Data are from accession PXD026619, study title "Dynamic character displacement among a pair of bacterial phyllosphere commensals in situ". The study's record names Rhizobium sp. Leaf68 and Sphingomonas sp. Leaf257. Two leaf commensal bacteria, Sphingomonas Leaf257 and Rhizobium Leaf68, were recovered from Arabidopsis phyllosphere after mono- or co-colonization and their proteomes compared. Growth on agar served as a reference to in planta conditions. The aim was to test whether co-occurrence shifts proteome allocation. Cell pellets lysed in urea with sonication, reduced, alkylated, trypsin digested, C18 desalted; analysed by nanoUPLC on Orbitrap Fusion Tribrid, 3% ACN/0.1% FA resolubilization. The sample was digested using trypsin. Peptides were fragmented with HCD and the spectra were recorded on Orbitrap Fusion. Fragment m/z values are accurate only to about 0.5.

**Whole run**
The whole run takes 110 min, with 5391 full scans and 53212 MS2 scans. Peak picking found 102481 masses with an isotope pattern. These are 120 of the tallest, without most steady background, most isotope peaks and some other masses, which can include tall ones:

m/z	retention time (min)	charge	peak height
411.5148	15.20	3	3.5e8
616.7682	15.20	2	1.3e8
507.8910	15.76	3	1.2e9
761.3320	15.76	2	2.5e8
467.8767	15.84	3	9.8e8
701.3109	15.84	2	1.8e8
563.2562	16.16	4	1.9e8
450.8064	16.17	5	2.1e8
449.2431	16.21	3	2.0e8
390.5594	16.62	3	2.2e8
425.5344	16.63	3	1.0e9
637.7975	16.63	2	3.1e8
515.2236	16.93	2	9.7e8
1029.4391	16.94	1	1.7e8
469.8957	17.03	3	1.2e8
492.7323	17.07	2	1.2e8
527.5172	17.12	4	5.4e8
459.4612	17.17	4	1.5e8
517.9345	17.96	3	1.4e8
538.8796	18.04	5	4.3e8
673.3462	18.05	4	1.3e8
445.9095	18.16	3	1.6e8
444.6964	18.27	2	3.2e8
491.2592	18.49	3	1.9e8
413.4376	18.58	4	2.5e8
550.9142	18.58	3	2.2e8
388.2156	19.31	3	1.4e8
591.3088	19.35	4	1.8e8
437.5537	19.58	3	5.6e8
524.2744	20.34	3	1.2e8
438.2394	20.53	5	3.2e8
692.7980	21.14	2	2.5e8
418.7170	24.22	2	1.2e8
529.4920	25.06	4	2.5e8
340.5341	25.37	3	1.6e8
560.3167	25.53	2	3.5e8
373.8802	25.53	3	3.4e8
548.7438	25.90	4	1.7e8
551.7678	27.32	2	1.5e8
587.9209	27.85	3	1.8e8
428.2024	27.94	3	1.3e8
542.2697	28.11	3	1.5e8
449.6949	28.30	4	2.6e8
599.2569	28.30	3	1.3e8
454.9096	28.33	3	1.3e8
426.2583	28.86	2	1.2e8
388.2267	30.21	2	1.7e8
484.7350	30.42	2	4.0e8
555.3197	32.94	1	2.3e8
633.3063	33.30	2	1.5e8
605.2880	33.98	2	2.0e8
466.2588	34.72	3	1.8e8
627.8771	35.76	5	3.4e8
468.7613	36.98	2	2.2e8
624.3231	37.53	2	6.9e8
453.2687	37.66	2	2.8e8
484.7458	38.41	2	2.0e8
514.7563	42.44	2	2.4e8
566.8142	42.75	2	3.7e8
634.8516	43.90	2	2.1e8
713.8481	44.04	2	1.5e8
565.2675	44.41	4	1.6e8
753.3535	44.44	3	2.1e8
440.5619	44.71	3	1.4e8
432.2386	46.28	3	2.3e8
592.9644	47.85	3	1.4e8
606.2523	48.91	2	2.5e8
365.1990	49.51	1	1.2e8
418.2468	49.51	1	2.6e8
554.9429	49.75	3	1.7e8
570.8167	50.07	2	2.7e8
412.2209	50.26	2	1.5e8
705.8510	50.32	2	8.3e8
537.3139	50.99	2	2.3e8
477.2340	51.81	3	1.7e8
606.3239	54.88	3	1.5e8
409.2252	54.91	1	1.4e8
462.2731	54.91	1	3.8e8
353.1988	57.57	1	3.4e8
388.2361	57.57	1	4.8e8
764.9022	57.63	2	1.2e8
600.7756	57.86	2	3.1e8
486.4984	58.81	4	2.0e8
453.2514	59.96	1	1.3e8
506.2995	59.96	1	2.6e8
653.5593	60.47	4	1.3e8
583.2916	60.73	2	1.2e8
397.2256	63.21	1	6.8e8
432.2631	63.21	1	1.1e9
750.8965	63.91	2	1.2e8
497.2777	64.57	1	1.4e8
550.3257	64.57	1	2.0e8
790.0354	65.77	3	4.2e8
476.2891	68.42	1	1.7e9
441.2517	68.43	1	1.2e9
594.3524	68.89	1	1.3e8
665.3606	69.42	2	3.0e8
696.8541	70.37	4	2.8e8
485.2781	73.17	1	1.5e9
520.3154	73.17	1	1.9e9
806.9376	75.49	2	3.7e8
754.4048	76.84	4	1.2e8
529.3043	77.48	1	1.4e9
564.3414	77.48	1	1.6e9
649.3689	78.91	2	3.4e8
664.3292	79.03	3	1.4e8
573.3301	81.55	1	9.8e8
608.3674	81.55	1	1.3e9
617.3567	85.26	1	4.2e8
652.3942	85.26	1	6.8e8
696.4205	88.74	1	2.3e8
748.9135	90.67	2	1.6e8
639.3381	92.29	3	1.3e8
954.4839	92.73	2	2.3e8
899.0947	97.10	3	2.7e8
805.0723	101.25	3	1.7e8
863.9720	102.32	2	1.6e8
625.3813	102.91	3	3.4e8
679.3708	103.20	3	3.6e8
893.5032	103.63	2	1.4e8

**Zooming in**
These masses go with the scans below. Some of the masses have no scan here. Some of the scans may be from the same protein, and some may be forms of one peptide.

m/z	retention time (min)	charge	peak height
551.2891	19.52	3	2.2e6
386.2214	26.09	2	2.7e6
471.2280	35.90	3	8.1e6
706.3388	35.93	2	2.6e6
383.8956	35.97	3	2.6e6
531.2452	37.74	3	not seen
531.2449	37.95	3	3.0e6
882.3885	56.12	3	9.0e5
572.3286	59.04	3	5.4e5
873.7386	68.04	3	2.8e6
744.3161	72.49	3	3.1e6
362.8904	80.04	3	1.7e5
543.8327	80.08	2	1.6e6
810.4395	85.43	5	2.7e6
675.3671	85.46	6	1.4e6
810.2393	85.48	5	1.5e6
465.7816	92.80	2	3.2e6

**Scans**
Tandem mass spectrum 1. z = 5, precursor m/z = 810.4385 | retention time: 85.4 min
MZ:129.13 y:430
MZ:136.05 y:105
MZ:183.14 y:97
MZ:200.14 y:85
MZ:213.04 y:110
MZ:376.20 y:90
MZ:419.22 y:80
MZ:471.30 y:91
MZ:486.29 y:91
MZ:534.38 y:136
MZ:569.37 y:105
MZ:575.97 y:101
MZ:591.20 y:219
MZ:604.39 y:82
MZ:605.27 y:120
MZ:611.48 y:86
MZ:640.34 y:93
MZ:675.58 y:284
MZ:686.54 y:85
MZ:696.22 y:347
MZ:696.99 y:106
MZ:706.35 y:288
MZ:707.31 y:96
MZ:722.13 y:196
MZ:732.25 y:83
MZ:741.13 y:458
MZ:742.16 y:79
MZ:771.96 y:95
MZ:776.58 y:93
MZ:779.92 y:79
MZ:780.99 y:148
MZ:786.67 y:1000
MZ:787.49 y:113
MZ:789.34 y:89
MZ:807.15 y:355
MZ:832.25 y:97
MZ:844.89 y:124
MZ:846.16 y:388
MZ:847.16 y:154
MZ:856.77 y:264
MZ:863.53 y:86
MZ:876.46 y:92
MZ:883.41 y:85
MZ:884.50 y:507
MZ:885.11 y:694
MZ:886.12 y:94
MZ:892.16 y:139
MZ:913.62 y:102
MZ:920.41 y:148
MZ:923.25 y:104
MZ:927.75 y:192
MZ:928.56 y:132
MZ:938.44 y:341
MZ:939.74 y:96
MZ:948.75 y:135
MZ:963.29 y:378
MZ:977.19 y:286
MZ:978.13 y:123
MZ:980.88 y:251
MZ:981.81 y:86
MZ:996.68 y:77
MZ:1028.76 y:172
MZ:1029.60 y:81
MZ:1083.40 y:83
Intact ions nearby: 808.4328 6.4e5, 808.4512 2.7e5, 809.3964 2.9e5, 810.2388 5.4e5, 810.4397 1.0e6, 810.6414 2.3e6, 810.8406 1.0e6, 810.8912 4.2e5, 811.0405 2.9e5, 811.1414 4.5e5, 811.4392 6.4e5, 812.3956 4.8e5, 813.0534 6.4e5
Interpreted peaks:
ion	m/z
y6+	604.39
y7+	732.25
y9+	876.46
y14++	722.13
y15++	779.92
y17++	884.50
y18++	948.75
y19++	1028.76
y22+++	786.67
y24+++	856.77
b2+	200.14
b9+	938.44
b13++	675.58
b14++	741.13
b15++	789.34
b16++	846.16
b18++	923.25
b19++	996.68
y5-NH3+	486.29
b2-NH3+	183.14
Peptide call: KAVADLIARPQN[+0.9840]AMPLPGFC[+57.0215]KPLDRPITVGSQTLGTGR picked at isotope +1
Certainty: likely, 70%
Also possible: KAVADLIARPQ[+0.9840]NAMPLPGFC[+57.0215]KPLDRPITVGSQTLGTGR picked at isotope +1 [unlikely, 20%]

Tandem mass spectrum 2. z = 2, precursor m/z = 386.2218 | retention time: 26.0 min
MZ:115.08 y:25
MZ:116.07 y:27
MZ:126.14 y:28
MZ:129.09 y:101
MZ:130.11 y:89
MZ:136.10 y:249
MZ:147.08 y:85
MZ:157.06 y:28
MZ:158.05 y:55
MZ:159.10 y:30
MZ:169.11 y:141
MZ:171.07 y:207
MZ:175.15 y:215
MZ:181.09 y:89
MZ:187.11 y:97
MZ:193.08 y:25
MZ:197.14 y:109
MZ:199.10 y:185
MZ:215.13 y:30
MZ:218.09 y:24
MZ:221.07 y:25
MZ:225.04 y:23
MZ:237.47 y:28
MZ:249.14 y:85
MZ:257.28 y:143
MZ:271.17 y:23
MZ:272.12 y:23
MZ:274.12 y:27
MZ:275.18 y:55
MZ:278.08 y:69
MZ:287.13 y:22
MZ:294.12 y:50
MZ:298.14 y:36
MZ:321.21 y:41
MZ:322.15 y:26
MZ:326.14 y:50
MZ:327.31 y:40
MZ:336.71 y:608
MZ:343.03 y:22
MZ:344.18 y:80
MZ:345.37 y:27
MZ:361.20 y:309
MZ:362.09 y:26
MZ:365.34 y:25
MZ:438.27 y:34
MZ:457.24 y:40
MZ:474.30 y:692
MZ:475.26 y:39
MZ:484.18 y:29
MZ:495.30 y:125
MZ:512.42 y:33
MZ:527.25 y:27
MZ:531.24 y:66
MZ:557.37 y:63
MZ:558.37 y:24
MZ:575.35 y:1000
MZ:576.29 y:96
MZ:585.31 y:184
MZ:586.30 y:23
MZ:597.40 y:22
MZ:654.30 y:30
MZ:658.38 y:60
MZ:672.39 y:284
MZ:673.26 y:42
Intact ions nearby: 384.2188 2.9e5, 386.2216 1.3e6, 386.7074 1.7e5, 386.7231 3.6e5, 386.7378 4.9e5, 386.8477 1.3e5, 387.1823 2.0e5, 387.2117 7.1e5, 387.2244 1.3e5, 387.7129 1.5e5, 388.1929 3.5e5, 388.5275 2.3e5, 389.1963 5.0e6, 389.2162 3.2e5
Interpreted peaks:
ion	m/z
y1+	175.15
y3+	361.20
y4+	474.30
y5+	575.35
y6+	672.39
y6++	336.71
b2+	197.14
b3+	298.14
b6+	597.40
y2-NH3+	287.13
y3-NH3+	344.18
y4-NH3+	457.24
y5-H2O+	557.37
a2+	169.11
y3+ M+1	362.09
y4+ M+1	475.26
y5+ M+1	576.29
y6+ M+1	673.26
Peptide call: VPTLGER
Certainty: confident, 99%
Also possible: none

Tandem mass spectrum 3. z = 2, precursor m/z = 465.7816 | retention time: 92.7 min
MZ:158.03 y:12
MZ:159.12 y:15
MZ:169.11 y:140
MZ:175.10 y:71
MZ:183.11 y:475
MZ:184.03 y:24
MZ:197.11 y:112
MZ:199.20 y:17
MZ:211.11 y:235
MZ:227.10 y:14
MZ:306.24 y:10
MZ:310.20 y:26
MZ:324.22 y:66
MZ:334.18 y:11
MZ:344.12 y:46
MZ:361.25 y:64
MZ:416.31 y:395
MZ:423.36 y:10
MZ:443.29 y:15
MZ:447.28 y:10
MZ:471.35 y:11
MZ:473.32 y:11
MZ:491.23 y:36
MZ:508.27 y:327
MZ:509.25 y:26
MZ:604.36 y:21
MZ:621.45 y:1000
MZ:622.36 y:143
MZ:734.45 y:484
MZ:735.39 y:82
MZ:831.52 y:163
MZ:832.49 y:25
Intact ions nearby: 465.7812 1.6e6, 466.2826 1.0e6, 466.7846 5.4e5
Interpreted peaks:
ion	m/z
y1+	175.10
y2+	361.25
y3+	508.27
y4+	621.45
y5+	734.45
y6+	831.52
y6++	416.31
b2+	197.11
b3+	310.20
b4+	423.36
y2-NH3+	344.12
y3-NH3+	491.23
y4-NH3+	604.36
a2+	169.11
W immonium	159.12
y3+ M+1	509.25
y4+ M+1	622.36
y5+ M+1	735.39
y6+ M+1	832.49
Peptide call: VPILFWR
Certainty: confident, 99%
Also possible: none

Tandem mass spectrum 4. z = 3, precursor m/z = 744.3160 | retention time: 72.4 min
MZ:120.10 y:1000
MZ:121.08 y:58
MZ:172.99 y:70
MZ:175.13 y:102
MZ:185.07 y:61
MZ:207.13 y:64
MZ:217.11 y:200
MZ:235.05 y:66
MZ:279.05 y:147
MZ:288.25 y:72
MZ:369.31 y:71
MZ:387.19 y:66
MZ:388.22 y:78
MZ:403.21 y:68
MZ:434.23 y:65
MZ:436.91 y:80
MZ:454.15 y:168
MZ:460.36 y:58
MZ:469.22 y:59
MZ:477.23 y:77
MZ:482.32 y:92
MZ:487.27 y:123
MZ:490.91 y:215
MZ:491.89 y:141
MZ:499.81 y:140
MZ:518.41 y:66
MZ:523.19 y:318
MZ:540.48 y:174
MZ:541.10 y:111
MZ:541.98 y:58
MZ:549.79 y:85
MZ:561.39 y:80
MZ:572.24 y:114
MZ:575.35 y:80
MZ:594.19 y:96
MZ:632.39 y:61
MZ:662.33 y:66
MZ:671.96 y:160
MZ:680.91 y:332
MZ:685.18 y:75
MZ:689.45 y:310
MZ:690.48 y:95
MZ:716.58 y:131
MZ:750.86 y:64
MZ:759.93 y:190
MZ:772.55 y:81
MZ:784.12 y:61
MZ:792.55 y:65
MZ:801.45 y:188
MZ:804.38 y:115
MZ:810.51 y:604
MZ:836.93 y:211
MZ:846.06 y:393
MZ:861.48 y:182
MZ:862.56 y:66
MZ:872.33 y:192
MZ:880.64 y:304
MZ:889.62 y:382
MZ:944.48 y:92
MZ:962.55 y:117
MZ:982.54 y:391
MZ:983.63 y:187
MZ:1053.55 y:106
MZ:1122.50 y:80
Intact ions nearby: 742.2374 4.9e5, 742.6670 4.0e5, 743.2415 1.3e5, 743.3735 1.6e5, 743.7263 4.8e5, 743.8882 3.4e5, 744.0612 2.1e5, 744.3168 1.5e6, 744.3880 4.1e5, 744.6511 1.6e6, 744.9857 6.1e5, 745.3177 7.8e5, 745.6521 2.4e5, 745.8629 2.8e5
Interpreted peaks: no assignments
Peptide call: unidentified

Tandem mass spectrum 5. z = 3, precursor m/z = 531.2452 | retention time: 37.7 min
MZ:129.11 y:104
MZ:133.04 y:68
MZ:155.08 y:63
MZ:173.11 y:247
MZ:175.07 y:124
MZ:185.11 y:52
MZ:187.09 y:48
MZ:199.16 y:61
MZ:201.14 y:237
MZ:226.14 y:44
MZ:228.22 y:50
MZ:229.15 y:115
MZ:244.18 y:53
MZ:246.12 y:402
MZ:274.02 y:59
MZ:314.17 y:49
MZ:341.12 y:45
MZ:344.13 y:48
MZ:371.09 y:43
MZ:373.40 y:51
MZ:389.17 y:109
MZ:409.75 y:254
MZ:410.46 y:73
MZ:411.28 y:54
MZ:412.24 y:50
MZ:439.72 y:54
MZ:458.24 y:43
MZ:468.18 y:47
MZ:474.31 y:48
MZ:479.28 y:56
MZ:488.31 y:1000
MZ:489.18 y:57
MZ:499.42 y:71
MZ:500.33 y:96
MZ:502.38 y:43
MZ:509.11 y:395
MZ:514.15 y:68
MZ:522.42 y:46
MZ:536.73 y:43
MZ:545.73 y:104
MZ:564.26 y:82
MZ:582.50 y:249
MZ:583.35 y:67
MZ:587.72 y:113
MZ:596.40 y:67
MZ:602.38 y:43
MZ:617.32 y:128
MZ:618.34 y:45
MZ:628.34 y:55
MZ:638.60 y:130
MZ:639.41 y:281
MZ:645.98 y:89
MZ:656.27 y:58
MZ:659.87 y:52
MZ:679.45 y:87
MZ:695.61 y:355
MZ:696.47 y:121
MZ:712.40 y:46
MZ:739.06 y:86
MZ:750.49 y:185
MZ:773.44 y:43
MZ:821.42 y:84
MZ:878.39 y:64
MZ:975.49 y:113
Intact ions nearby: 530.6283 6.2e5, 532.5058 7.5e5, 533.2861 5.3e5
Interpreted peaks:
ion	m/z
y1+	175.07
y4+	564.26
y5+	679.45
y6+	750.49
y7+	821.42
y8+	878.39
y8++	439.72
y9+	975.49
y9++	488.31
y10++	545.73
y11++	602.38
y12++	659.87
b3+	389.17
b4+	502.38
b5+	617.32
a1+	133.04
a2+	246.12
b5+ M+1	618.34
Peptide call: C[+57.0215]LDLDPGAADTC[+57.0215]KR
Certainty: confident, 99%
Also possible: none

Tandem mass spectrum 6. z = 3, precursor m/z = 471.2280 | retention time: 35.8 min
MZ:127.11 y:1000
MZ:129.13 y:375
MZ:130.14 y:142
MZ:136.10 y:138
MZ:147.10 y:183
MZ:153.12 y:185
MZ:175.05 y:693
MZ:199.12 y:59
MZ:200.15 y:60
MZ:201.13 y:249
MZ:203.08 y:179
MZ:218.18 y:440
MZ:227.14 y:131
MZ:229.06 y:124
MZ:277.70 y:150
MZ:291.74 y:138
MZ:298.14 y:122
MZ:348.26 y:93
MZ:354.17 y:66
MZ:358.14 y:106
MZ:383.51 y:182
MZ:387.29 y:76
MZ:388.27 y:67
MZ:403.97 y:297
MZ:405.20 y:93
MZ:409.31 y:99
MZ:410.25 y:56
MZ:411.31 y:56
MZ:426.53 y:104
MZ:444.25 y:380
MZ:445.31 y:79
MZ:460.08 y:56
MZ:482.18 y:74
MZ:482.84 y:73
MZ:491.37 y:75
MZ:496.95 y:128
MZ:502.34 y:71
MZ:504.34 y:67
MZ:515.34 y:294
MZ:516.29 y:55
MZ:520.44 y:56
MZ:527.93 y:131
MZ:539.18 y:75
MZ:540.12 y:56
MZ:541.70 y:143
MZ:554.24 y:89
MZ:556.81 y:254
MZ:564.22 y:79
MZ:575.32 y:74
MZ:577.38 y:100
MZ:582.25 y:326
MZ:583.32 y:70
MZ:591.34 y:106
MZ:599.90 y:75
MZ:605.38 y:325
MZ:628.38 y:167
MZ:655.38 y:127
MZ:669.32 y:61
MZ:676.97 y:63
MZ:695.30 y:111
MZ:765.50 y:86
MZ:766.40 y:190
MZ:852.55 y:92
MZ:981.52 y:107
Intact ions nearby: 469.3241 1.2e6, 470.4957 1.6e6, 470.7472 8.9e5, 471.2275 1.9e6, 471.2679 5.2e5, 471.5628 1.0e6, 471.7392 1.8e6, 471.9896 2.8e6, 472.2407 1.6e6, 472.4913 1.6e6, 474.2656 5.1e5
Interpreted peaks:
ion	m/z
y1+	147.10
y2+	218.18
y4+	444.25
y5+	515.34
y6+	628.38
y7+	765.50
y7++	383.51
y8+	852.55
y9+	981.52
y9++	491.37
y10++	556.81
y11++	605.38
y11+++	403.97
b2+	203.08
y1-H2O+	129.13
y2-H2O+	200.15
y2-NH3+	201.13
a2+	175.05
y4+ M+1	445.31
y5+ M+1	516.29
Peptide call: AMPMESHIAPEAK
Certainty: confident, 99%
Also possible: none

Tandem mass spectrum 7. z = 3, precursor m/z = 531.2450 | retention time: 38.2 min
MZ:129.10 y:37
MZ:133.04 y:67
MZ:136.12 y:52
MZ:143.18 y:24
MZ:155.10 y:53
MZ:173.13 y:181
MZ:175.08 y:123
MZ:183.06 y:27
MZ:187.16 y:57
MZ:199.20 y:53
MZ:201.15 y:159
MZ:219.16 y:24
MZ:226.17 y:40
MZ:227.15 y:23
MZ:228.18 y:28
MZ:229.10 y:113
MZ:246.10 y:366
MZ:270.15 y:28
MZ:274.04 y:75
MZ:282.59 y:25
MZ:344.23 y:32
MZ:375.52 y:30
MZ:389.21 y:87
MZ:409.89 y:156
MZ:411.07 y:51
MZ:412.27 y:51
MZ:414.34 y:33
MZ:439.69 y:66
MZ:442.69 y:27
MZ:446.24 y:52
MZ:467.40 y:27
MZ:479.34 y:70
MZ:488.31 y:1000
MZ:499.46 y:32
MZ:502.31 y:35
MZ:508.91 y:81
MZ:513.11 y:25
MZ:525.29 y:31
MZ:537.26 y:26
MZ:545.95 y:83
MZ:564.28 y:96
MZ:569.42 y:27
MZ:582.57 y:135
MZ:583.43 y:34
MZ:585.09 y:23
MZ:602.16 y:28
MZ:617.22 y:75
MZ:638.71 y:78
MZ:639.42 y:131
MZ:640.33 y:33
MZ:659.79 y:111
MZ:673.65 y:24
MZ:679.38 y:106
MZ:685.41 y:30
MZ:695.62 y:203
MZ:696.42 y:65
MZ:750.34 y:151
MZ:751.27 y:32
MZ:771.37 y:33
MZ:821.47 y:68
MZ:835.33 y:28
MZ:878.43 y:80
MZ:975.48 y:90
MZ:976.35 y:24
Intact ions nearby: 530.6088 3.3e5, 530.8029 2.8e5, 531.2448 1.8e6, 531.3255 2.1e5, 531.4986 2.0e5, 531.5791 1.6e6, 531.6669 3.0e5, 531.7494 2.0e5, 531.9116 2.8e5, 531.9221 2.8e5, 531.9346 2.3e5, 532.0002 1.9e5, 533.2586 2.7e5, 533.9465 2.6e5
The same precursor as scan 5 and at about the same time. Recurring here: scan 5's y6+, y7+, y8+, y8++, y9+, y9++, y10++ and y12++.
Interpreted peaks:
ion	m/z
y1+	175.08
y4+	564.28
y5+	679.38
y6+	750.34
y7+	821.47
y8+	878.43
y8++	439.69
y9+	975.48
y9++	488.31
y10++	545.95
y12++	659.79
b2+	274.04
b3+	389.21
b4+	502.31
b5+	617.22
b7+	771.37
y3-NH3+	446.24
a1+	133.04
a2+	246.10
y6+ M+1	751.27
y9+ M+1	976.35
Peptide call: C[+57.0215]LDLDPGAADTC[+57.0215]KR
Certainty: confident, 99%
Also possible: none

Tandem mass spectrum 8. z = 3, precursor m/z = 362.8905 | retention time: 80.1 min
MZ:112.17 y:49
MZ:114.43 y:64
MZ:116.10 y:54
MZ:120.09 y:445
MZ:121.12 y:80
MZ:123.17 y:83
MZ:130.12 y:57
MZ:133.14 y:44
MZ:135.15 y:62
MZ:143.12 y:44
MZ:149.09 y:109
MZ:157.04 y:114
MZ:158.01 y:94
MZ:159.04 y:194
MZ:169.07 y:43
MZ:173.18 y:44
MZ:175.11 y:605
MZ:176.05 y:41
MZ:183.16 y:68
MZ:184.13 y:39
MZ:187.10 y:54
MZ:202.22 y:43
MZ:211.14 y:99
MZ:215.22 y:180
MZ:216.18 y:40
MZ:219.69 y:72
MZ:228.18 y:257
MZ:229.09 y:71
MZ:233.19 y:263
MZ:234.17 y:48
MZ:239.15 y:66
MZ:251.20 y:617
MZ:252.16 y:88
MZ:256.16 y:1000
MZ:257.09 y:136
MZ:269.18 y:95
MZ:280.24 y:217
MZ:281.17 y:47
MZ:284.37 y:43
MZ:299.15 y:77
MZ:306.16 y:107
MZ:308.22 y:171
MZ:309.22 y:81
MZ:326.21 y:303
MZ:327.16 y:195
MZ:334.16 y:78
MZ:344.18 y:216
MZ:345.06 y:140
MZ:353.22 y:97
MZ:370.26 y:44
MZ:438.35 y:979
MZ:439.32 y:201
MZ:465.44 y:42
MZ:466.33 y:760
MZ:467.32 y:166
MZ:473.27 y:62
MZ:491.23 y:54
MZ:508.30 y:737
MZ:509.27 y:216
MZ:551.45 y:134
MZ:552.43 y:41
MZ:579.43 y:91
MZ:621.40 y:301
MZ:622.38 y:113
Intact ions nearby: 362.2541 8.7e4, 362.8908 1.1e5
Against scan 3, this peptide measures about 156.10 Da heavier. Shared peaks include that scan's y1+, y3+ and y4+. Shifted by that mass: that scan's b2+ to 353.22 (b3+ here), b3+ to 466.33 (b4+ here), b4+ to 579.43 (b5+ here).
Interpreted peaks:
ion	m/z
y1+	175.11
y3+	508.30
y4+	621.40
b2+	256.16
b3+	353.22
b4+	466.33
b5+	579.43
y2-NH3+	344.18
y3-NH3+	491.23
b2-NH3+	239.15
a2+	228.18
F immonium	120.09
W immonium	159.04
b4+ M+1	467.32
y3+ M+1	509.27
y4+ M+1	622.38
Peptide call: RVPILFWR
Certainty: confident, 99%
Also possible: none

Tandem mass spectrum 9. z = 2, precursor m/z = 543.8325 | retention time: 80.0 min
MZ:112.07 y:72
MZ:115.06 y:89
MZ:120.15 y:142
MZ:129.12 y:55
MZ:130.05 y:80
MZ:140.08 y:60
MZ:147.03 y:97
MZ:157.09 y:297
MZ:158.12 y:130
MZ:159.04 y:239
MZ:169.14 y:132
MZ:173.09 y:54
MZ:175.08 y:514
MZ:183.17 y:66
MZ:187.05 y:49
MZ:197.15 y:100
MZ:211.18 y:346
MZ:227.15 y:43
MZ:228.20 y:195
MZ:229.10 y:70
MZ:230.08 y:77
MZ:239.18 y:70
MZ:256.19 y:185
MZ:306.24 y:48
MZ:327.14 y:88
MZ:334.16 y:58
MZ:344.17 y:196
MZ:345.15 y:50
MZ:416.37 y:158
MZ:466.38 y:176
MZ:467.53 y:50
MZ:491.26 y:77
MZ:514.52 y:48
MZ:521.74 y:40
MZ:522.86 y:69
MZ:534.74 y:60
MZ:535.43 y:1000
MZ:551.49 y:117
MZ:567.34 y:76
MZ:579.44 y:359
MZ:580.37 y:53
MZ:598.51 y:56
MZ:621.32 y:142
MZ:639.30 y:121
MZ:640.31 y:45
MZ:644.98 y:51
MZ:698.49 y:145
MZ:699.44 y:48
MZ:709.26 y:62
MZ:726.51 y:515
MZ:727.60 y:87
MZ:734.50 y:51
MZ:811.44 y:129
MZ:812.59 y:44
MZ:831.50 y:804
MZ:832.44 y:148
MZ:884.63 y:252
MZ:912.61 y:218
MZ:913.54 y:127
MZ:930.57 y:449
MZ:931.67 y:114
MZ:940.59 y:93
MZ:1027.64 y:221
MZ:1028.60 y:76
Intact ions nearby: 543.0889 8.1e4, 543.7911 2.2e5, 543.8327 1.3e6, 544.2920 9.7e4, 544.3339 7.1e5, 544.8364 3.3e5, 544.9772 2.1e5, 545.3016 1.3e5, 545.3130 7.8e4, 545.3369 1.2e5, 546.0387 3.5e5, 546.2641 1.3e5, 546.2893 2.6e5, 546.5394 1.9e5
Same neutral mass as scan 8, in a different charge state and at about the same time. Recurring here: scan 8's b2+, b4+, b5+, y1+ and y4+.
Interpreted peaks:
ion	m/z
y1+	175.08
y4+	621.32
y5+	734.50
y6+	831.50
y6++	416.37
y7+	930.57
b2+	256.19
b4+	466.38
b5+	579.44
b6+	726.51
b7+	912.61
y1-H2O+	157.09
y2-NH3+	344.17
y3-NH3+	491.26
b2-NH3+	239.18
a1+	129.12
a2+	228.20
a6+	698.49
F immonium	120.15
W immonium	159.04
b4+ M+1	467.53
b5+ M+1	580.37
b6+ M+1	727.60
y6+ M+1	832.44
y7+ M+1	931.67
Peptide call: RVPILFWR
Certainty: confident, 99%
Also possible: none

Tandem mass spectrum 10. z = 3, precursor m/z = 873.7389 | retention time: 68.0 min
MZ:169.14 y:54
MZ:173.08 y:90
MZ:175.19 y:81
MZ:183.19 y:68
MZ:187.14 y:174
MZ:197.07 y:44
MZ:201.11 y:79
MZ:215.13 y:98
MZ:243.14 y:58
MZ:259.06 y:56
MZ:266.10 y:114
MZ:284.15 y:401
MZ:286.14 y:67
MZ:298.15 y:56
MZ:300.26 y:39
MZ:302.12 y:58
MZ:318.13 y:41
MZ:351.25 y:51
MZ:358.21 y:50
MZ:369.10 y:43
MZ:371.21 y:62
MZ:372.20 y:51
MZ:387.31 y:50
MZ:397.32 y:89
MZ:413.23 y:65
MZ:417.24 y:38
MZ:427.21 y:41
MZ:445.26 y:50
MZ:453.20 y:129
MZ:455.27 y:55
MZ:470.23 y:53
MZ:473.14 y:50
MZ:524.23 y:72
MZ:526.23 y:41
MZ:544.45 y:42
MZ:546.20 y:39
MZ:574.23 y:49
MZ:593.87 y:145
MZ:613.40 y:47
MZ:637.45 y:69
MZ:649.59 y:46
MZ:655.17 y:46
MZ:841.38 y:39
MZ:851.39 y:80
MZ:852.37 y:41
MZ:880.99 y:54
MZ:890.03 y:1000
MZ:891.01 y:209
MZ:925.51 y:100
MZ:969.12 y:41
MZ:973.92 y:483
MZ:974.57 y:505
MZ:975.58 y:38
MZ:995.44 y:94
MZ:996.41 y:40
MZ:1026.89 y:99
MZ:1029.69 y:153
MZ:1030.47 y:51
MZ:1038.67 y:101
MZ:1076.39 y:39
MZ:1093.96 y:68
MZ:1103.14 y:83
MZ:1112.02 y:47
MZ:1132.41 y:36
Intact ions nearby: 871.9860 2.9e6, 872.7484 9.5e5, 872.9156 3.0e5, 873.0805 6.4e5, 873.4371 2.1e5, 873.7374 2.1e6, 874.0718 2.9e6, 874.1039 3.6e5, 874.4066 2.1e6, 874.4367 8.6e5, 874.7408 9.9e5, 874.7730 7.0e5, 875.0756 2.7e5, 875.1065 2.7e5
Interpreted peaks: no assignments
Peptide call: no peptide assigned

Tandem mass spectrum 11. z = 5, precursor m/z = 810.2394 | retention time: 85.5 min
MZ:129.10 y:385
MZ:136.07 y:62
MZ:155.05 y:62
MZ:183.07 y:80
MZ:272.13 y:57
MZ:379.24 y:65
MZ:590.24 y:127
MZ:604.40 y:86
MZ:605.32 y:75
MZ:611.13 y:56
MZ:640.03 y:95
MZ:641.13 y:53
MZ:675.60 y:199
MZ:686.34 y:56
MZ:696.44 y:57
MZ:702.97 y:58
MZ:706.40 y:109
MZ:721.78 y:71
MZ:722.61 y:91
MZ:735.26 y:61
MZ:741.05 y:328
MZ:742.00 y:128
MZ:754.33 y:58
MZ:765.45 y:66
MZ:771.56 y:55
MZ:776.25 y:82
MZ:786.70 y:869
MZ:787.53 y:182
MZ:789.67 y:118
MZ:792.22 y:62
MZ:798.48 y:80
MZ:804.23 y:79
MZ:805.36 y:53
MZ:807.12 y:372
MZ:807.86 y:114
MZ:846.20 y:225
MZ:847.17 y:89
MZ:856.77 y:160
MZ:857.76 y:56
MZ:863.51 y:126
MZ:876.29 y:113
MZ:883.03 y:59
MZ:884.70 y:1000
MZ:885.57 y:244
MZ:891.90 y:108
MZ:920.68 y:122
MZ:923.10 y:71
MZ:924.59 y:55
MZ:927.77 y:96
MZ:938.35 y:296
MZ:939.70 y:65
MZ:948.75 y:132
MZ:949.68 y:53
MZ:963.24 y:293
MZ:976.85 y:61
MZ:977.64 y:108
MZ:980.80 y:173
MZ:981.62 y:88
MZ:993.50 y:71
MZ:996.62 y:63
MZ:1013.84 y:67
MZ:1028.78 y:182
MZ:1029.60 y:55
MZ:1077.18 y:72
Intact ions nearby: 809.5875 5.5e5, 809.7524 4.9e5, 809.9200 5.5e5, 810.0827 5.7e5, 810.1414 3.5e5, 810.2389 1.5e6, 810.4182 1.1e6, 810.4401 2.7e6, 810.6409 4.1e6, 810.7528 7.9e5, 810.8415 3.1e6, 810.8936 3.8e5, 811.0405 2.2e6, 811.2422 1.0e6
Interpreted peaks:
ion	m/z
y6+	604.40
y9+	876.29
y17++	884.70
y18++	948.75
y19++	1028.78
y20+++	735.26
y22+++	786.70
y24+++	856.77
b9+	938.35
b12++	640.03
b13++	675.60
b14++	741.05
b15++	789.67
b16++	846.20
b18++	923.10
b19++	996.62
b2-NH3+	183.07
b8-NH3+	765.45
b9-H2O+	920.68
Peptide call: KAVADLIARPQN[+0.9840]AMPLPGFC[+57.0215]KPLDRPITVGSQTLGTGR
Certainty: likely, 65%
Also possible: KAVADLIARPQ[+0.9840]NAMPLPGFC[+57.0215]KPLDRPITVGSQTLGTGR [unlikely, 20%]
These differ only in where the modification sits.

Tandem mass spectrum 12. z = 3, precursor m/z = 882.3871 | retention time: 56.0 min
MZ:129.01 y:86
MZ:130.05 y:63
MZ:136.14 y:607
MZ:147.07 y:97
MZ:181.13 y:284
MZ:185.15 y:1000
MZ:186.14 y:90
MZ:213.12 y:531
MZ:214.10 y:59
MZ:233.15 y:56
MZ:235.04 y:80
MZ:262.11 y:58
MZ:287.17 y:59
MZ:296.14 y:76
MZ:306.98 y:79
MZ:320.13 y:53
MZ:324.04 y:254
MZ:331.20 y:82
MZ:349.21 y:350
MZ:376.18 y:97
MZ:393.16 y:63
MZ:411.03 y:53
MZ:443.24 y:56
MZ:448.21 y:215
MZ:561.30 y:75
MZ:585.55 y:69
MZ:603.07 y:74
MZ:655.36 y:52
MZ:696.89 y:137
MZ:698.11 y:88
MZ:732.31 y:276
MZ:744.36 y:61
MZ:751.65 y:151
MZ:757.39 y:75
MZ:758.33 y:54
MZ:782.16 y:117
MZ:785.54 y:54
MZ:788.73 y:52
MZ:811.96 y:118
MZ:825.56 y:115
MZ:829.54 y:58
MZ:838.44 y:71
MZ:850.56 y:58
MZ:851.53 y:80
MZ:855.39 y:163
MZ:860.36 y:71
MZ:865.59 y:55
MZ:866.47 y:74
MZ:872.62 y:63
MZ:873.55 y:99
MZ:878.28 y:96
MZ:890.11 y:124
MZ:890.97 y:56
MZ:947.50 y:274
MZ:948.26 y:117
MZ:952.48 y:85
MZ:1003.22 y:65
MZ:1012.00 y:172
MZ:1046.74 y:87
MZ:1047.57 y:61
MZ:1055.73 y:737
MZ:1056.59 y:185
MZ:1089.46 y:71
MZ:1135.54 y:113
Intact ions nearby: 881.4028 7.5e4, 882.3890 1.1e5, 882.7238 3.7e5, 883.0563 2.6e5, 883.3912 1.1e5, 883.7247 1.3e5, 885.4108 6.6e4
Interpreted peaks:
ion	m/z
y1+	147.07
y2+	262.11
y3+	349.21
y4+	448.21
y5+	561.30
y7+	838.44
y8+	952.48
y9+	1089.46
y12++	696.89
y13++	732.31
y14++	782.16
y15++	825.56
y16++	890.11
y17++	947.50
y18++	1012.00
y19++	1055.73
y20++	1135.54
y21+++	811.96
b2+	213.12
b3+	376.18
y1-H2O+	129.01
y3-H2O+	331.20
a2+	185.15
Y immonium	136.14
Peptide call: IVYC[+57.0215]SEDESVAGMDHNNYIVSDK
Certainty: confident, 99%
Also possible: none

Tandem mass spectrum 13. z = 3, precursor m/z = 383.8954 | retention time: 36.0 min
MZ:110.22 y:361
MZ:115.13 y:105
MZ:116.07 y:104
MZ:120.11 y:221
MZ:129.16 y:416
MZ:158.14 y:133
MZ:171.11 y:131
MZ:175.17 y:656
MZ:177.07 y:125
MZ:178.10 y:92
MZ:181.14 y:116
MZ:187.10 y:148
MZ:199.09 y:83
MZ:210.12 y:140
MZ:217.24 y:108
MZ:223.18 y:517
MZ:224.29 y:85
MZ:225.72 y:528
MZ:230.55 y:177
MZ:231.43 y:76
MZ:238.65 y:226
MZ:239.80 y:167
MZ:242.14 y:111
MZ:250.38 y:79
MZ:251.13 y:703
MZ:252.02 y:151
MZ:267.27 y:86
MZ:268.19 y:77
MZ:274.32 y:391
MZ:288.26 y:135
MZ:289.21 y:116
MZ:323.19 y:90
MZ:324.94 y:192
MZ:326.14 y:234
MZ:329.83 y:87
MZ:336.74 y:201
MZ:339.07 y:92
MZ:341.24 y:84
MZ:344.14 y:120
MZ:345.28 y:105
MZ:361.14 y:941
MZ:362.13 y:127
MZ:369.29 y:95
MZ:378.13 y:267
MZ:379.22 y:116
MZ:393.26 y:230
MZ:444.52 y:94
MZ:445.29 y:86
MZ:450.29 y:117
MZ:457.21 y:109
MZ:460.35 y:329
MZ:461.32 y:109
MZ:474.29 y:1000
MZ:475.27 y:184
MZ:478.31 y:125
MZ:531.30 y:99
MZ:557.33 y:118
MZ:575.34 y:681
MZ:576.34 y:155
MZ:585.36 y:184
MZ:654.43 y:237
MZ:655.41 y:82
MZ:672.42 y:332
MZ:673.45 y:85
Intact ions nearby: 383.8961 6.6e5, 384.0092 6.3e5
Against scan 2, this peptide measures about 378.24 Da heavier. Shared peaks include scan 2's y1+, y3+, y4+, y6+ and y6++.
Interpreted peaks:
ion	m/z
y1+	175.17
y3+	361.14
y4+	474.29
y6+	672.42
y6++	336.74
b2+	251.13
b4+	478.31
y1-NH3+	158.14
y3-NH3+	344.14
y4-NH3+	457.21
b4-H2O+	460.35
a2+	223.18
y5++ or b5++	288.26
y8++ or a4+	450.29
b5-H2O+ or y5-H2O+	557.33
y5+ or b5+	575.34
H immonium	110.22
y3+ M+1	362.13
y4+ M+1	475.27
y6+ M+1	673.45
Peptide call: HLKVPTLGER
Certainty: confident, 99%
Also possible: none

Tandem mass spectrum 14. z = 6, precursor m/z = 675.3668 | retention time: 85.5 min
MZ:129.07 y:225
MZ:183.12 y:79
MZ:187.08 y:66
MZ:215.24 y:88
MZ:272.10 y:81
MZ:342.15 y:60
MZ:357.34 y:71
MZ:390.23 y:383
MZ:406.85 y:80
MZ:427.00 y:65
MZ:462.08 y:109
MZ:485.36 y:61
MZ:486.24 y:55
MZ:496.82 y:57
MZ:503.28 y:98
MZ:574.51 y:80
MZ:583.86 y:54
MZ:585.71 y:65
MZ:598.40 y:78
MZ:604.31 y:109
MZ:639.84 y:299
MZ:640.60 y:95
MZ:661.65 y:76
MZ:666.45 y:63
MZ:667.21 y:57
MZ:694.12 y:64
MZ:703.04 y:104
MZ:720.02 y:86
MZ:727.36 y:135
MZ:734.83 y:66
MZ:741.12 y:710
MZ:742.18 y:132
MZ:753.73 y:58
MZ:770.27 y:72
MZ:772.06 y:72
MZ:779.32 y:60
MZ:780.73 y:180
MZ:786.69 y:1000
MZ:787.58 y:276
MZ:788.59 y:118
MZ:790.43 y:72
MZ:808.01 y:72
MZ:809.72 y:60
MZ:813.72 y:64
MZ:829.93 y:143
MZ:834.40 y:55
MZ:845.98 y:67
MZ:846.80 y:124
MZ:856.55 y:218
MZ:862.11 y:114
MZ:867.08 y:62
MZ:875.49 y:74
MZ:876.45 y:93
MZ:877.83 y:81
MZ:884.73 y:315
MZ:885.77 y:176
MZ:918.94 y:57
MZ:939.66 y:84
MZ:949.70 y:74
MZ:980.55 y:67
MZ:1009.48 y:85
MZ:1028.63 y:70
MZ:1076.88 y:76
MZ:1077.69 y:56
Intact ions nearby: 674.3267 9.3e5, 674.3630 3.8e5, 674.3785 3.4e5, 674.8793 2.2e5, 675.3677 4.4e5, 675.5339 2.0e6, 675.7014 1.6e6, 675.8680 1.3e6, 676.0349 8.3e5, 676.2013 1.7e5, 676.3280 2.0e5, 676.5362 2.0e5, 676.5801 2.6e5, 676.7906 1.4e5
Interpreted peaks:
ion	m/z
y4+	390.23
y5+	503.28
y6+	604.31
y9+	876.45
y17++	884.73
y19++	1028.63
y22+++	786.69
y24+++	856.55
b6+	598.40
b12++	639.84
b14++	741.12
b16++	845.98
y2-NH3+	215.24
b2-NH3+	183.12
Peptide call: KAVADLIARPQN[+0.9840]AMPLPGFC[+57.0215]KPLDRPITVGSQTLGTGR
Certainty: unlikely, 30%
Also possible: KAVADLIARPQ[+0.9840]NAMPLPGFC[+57.0215]KPLDRPITVGSQTLGTGR [unlikely, 5%]
These differ only in where the modification sits.

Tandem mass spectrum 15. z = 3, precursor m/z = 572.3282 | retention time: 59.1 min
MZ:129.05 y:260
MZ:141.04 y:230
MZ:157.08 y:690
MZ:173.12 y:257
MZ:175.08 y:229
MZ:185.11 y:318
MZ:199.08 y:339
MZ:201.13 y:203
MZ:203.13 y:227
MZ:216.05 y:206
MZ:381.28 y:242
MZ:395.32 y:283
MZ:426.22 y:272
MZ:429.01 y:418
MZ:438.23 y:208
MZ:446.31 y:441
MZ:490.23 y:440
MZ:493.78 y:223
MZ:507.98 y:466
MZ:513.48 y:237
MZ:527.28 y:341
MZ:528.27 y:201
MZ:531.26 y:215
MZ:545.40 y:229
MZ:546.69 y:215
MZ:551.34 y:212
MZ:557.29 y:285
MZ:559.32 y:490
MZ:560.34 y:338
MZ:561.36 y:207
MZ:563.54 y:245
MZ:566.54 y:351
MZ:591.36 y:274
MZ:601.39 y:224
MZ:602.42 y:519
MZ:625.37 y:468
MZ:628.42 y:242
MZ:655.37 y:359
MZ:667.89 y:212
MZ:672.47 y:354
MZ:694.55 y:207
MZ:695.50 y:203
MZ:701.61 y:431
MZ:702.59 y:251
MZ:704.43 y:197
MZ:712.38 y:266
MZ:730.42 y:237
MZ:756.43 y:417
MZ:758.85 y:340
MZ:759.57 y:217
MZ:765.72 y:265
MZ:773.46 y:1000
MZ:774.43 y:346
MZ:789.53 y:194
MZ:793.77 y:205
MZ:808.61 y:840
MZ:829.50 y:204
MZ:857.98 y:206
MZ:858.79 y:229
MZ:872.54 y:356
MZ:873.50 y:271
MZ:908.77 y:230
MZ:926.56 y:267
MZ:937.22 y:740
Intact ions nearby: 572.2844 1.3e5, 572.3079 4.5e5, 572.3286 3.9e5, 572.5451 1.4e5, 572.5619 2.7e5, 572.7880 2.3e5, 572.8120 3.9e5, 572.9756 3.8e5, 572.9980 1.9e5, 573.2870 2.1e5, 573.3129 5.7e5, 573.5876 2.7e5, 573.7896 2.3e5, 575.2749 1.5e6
Interpreted peaks:
ion	m/z
y1+	175.08
y5+	531.26
y6+	602.42
y8+	829.50
y9+	926.56
b6+	789.53
b6++	395.32
b8++	507.98
b9++	557.29
b11++	628.42
a1+	129.05
y1-H2O+ or b2++	157.08
y7+ or y13++	701.61
precursor-H2O+++	566.54
Peptide call: RRYEALPQVAAALTR
Certainty: probable, 90%
Also possible: none

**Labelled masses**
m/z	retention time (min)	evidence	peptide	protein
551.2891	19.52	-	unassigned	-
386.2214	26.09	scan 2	VPTLGER	Alkaline phosphatase (A0ABU5LTQ8)
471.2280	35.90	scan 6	AMPMESHIAPEAK	Alkaline phosphatase (A0ABU5LTQ8)
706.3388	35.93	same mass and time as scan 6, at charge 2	AMPMESHIAPEAK	Alkaline phosphatase (A0ABU5LTQ8)
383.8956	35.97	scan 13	HLKVPTLGER	Alkaline phosphatase (A0ABU5LTQ8)
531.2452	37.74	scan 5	C[+57.0215]LDLDPGAADTC[+57.0215]KR	Alkaline phosphatase (A0ABU5LTQ8)
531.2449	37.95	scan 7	C[+57.0215]LDLDPGAADTC[+57.0215]KR	Alkaline phosphatase (A0ABU5LTQ8)
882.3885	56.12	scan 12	IVYC[+57.0215]SEDESVAGMDHNNYIVSDK	Alkaline phosphatase (A0ABU5LTQ8)
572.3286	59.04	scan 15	RRYEALPQVAAALTR	Alkaline phosphatase (A0ABU5LTQ8)
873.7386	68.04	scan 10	unassigned	-
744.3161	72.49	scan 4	unassigned	-
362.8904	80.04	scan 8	RVPILFWR	Alkaline phosphatase (A0ABU5LTQ8)
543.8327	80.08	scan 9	RVPILFWR	Alkaline phosphatase (A0ABU5LTQ8)
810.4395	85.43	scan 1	KAVADLIARPQN[+0.9840]AMPLPGFC[+57.0215]KPLDRPITVGSQTLGTGR picked at isotope +1 (uncertain)	Alkaline phosphatase (A0ABU5LTQ8)
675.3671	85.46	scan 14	KAVADLIARPQN[+0.9840]AMPLPGFC[+57.0215]KPLDRPITVGSQTLGTGR (only a guess)	Alkaline phosphatase (A0ABU5LTQ8), if the peptide is right
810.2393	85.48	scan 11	KAVADLIARPQN[+0.9840]AMPLPGFC[+57.0215]KPLDRPITVGSQTLGTGR (site uncertain)	Alkaline phosphatase (A0ABU5LTQ8)
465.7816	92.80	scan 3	VPILFWR	Alkaline phosphatase (A0ABU5LTQ8)

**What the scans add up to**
- Scans 1, 2, 3, 5, 6, 7, 8, 9, 11, 12, 13 and 15: 9 peptides of Alkaline phosphatase (N4G62_14930, A0ABU5LTQ8, Sphingomonas sanguinis). These scans cover residues 139-171, 227-264, 374-386, 434-448, 513-520 and 556-569 of its 569 residues. Scan 14 may belong here too.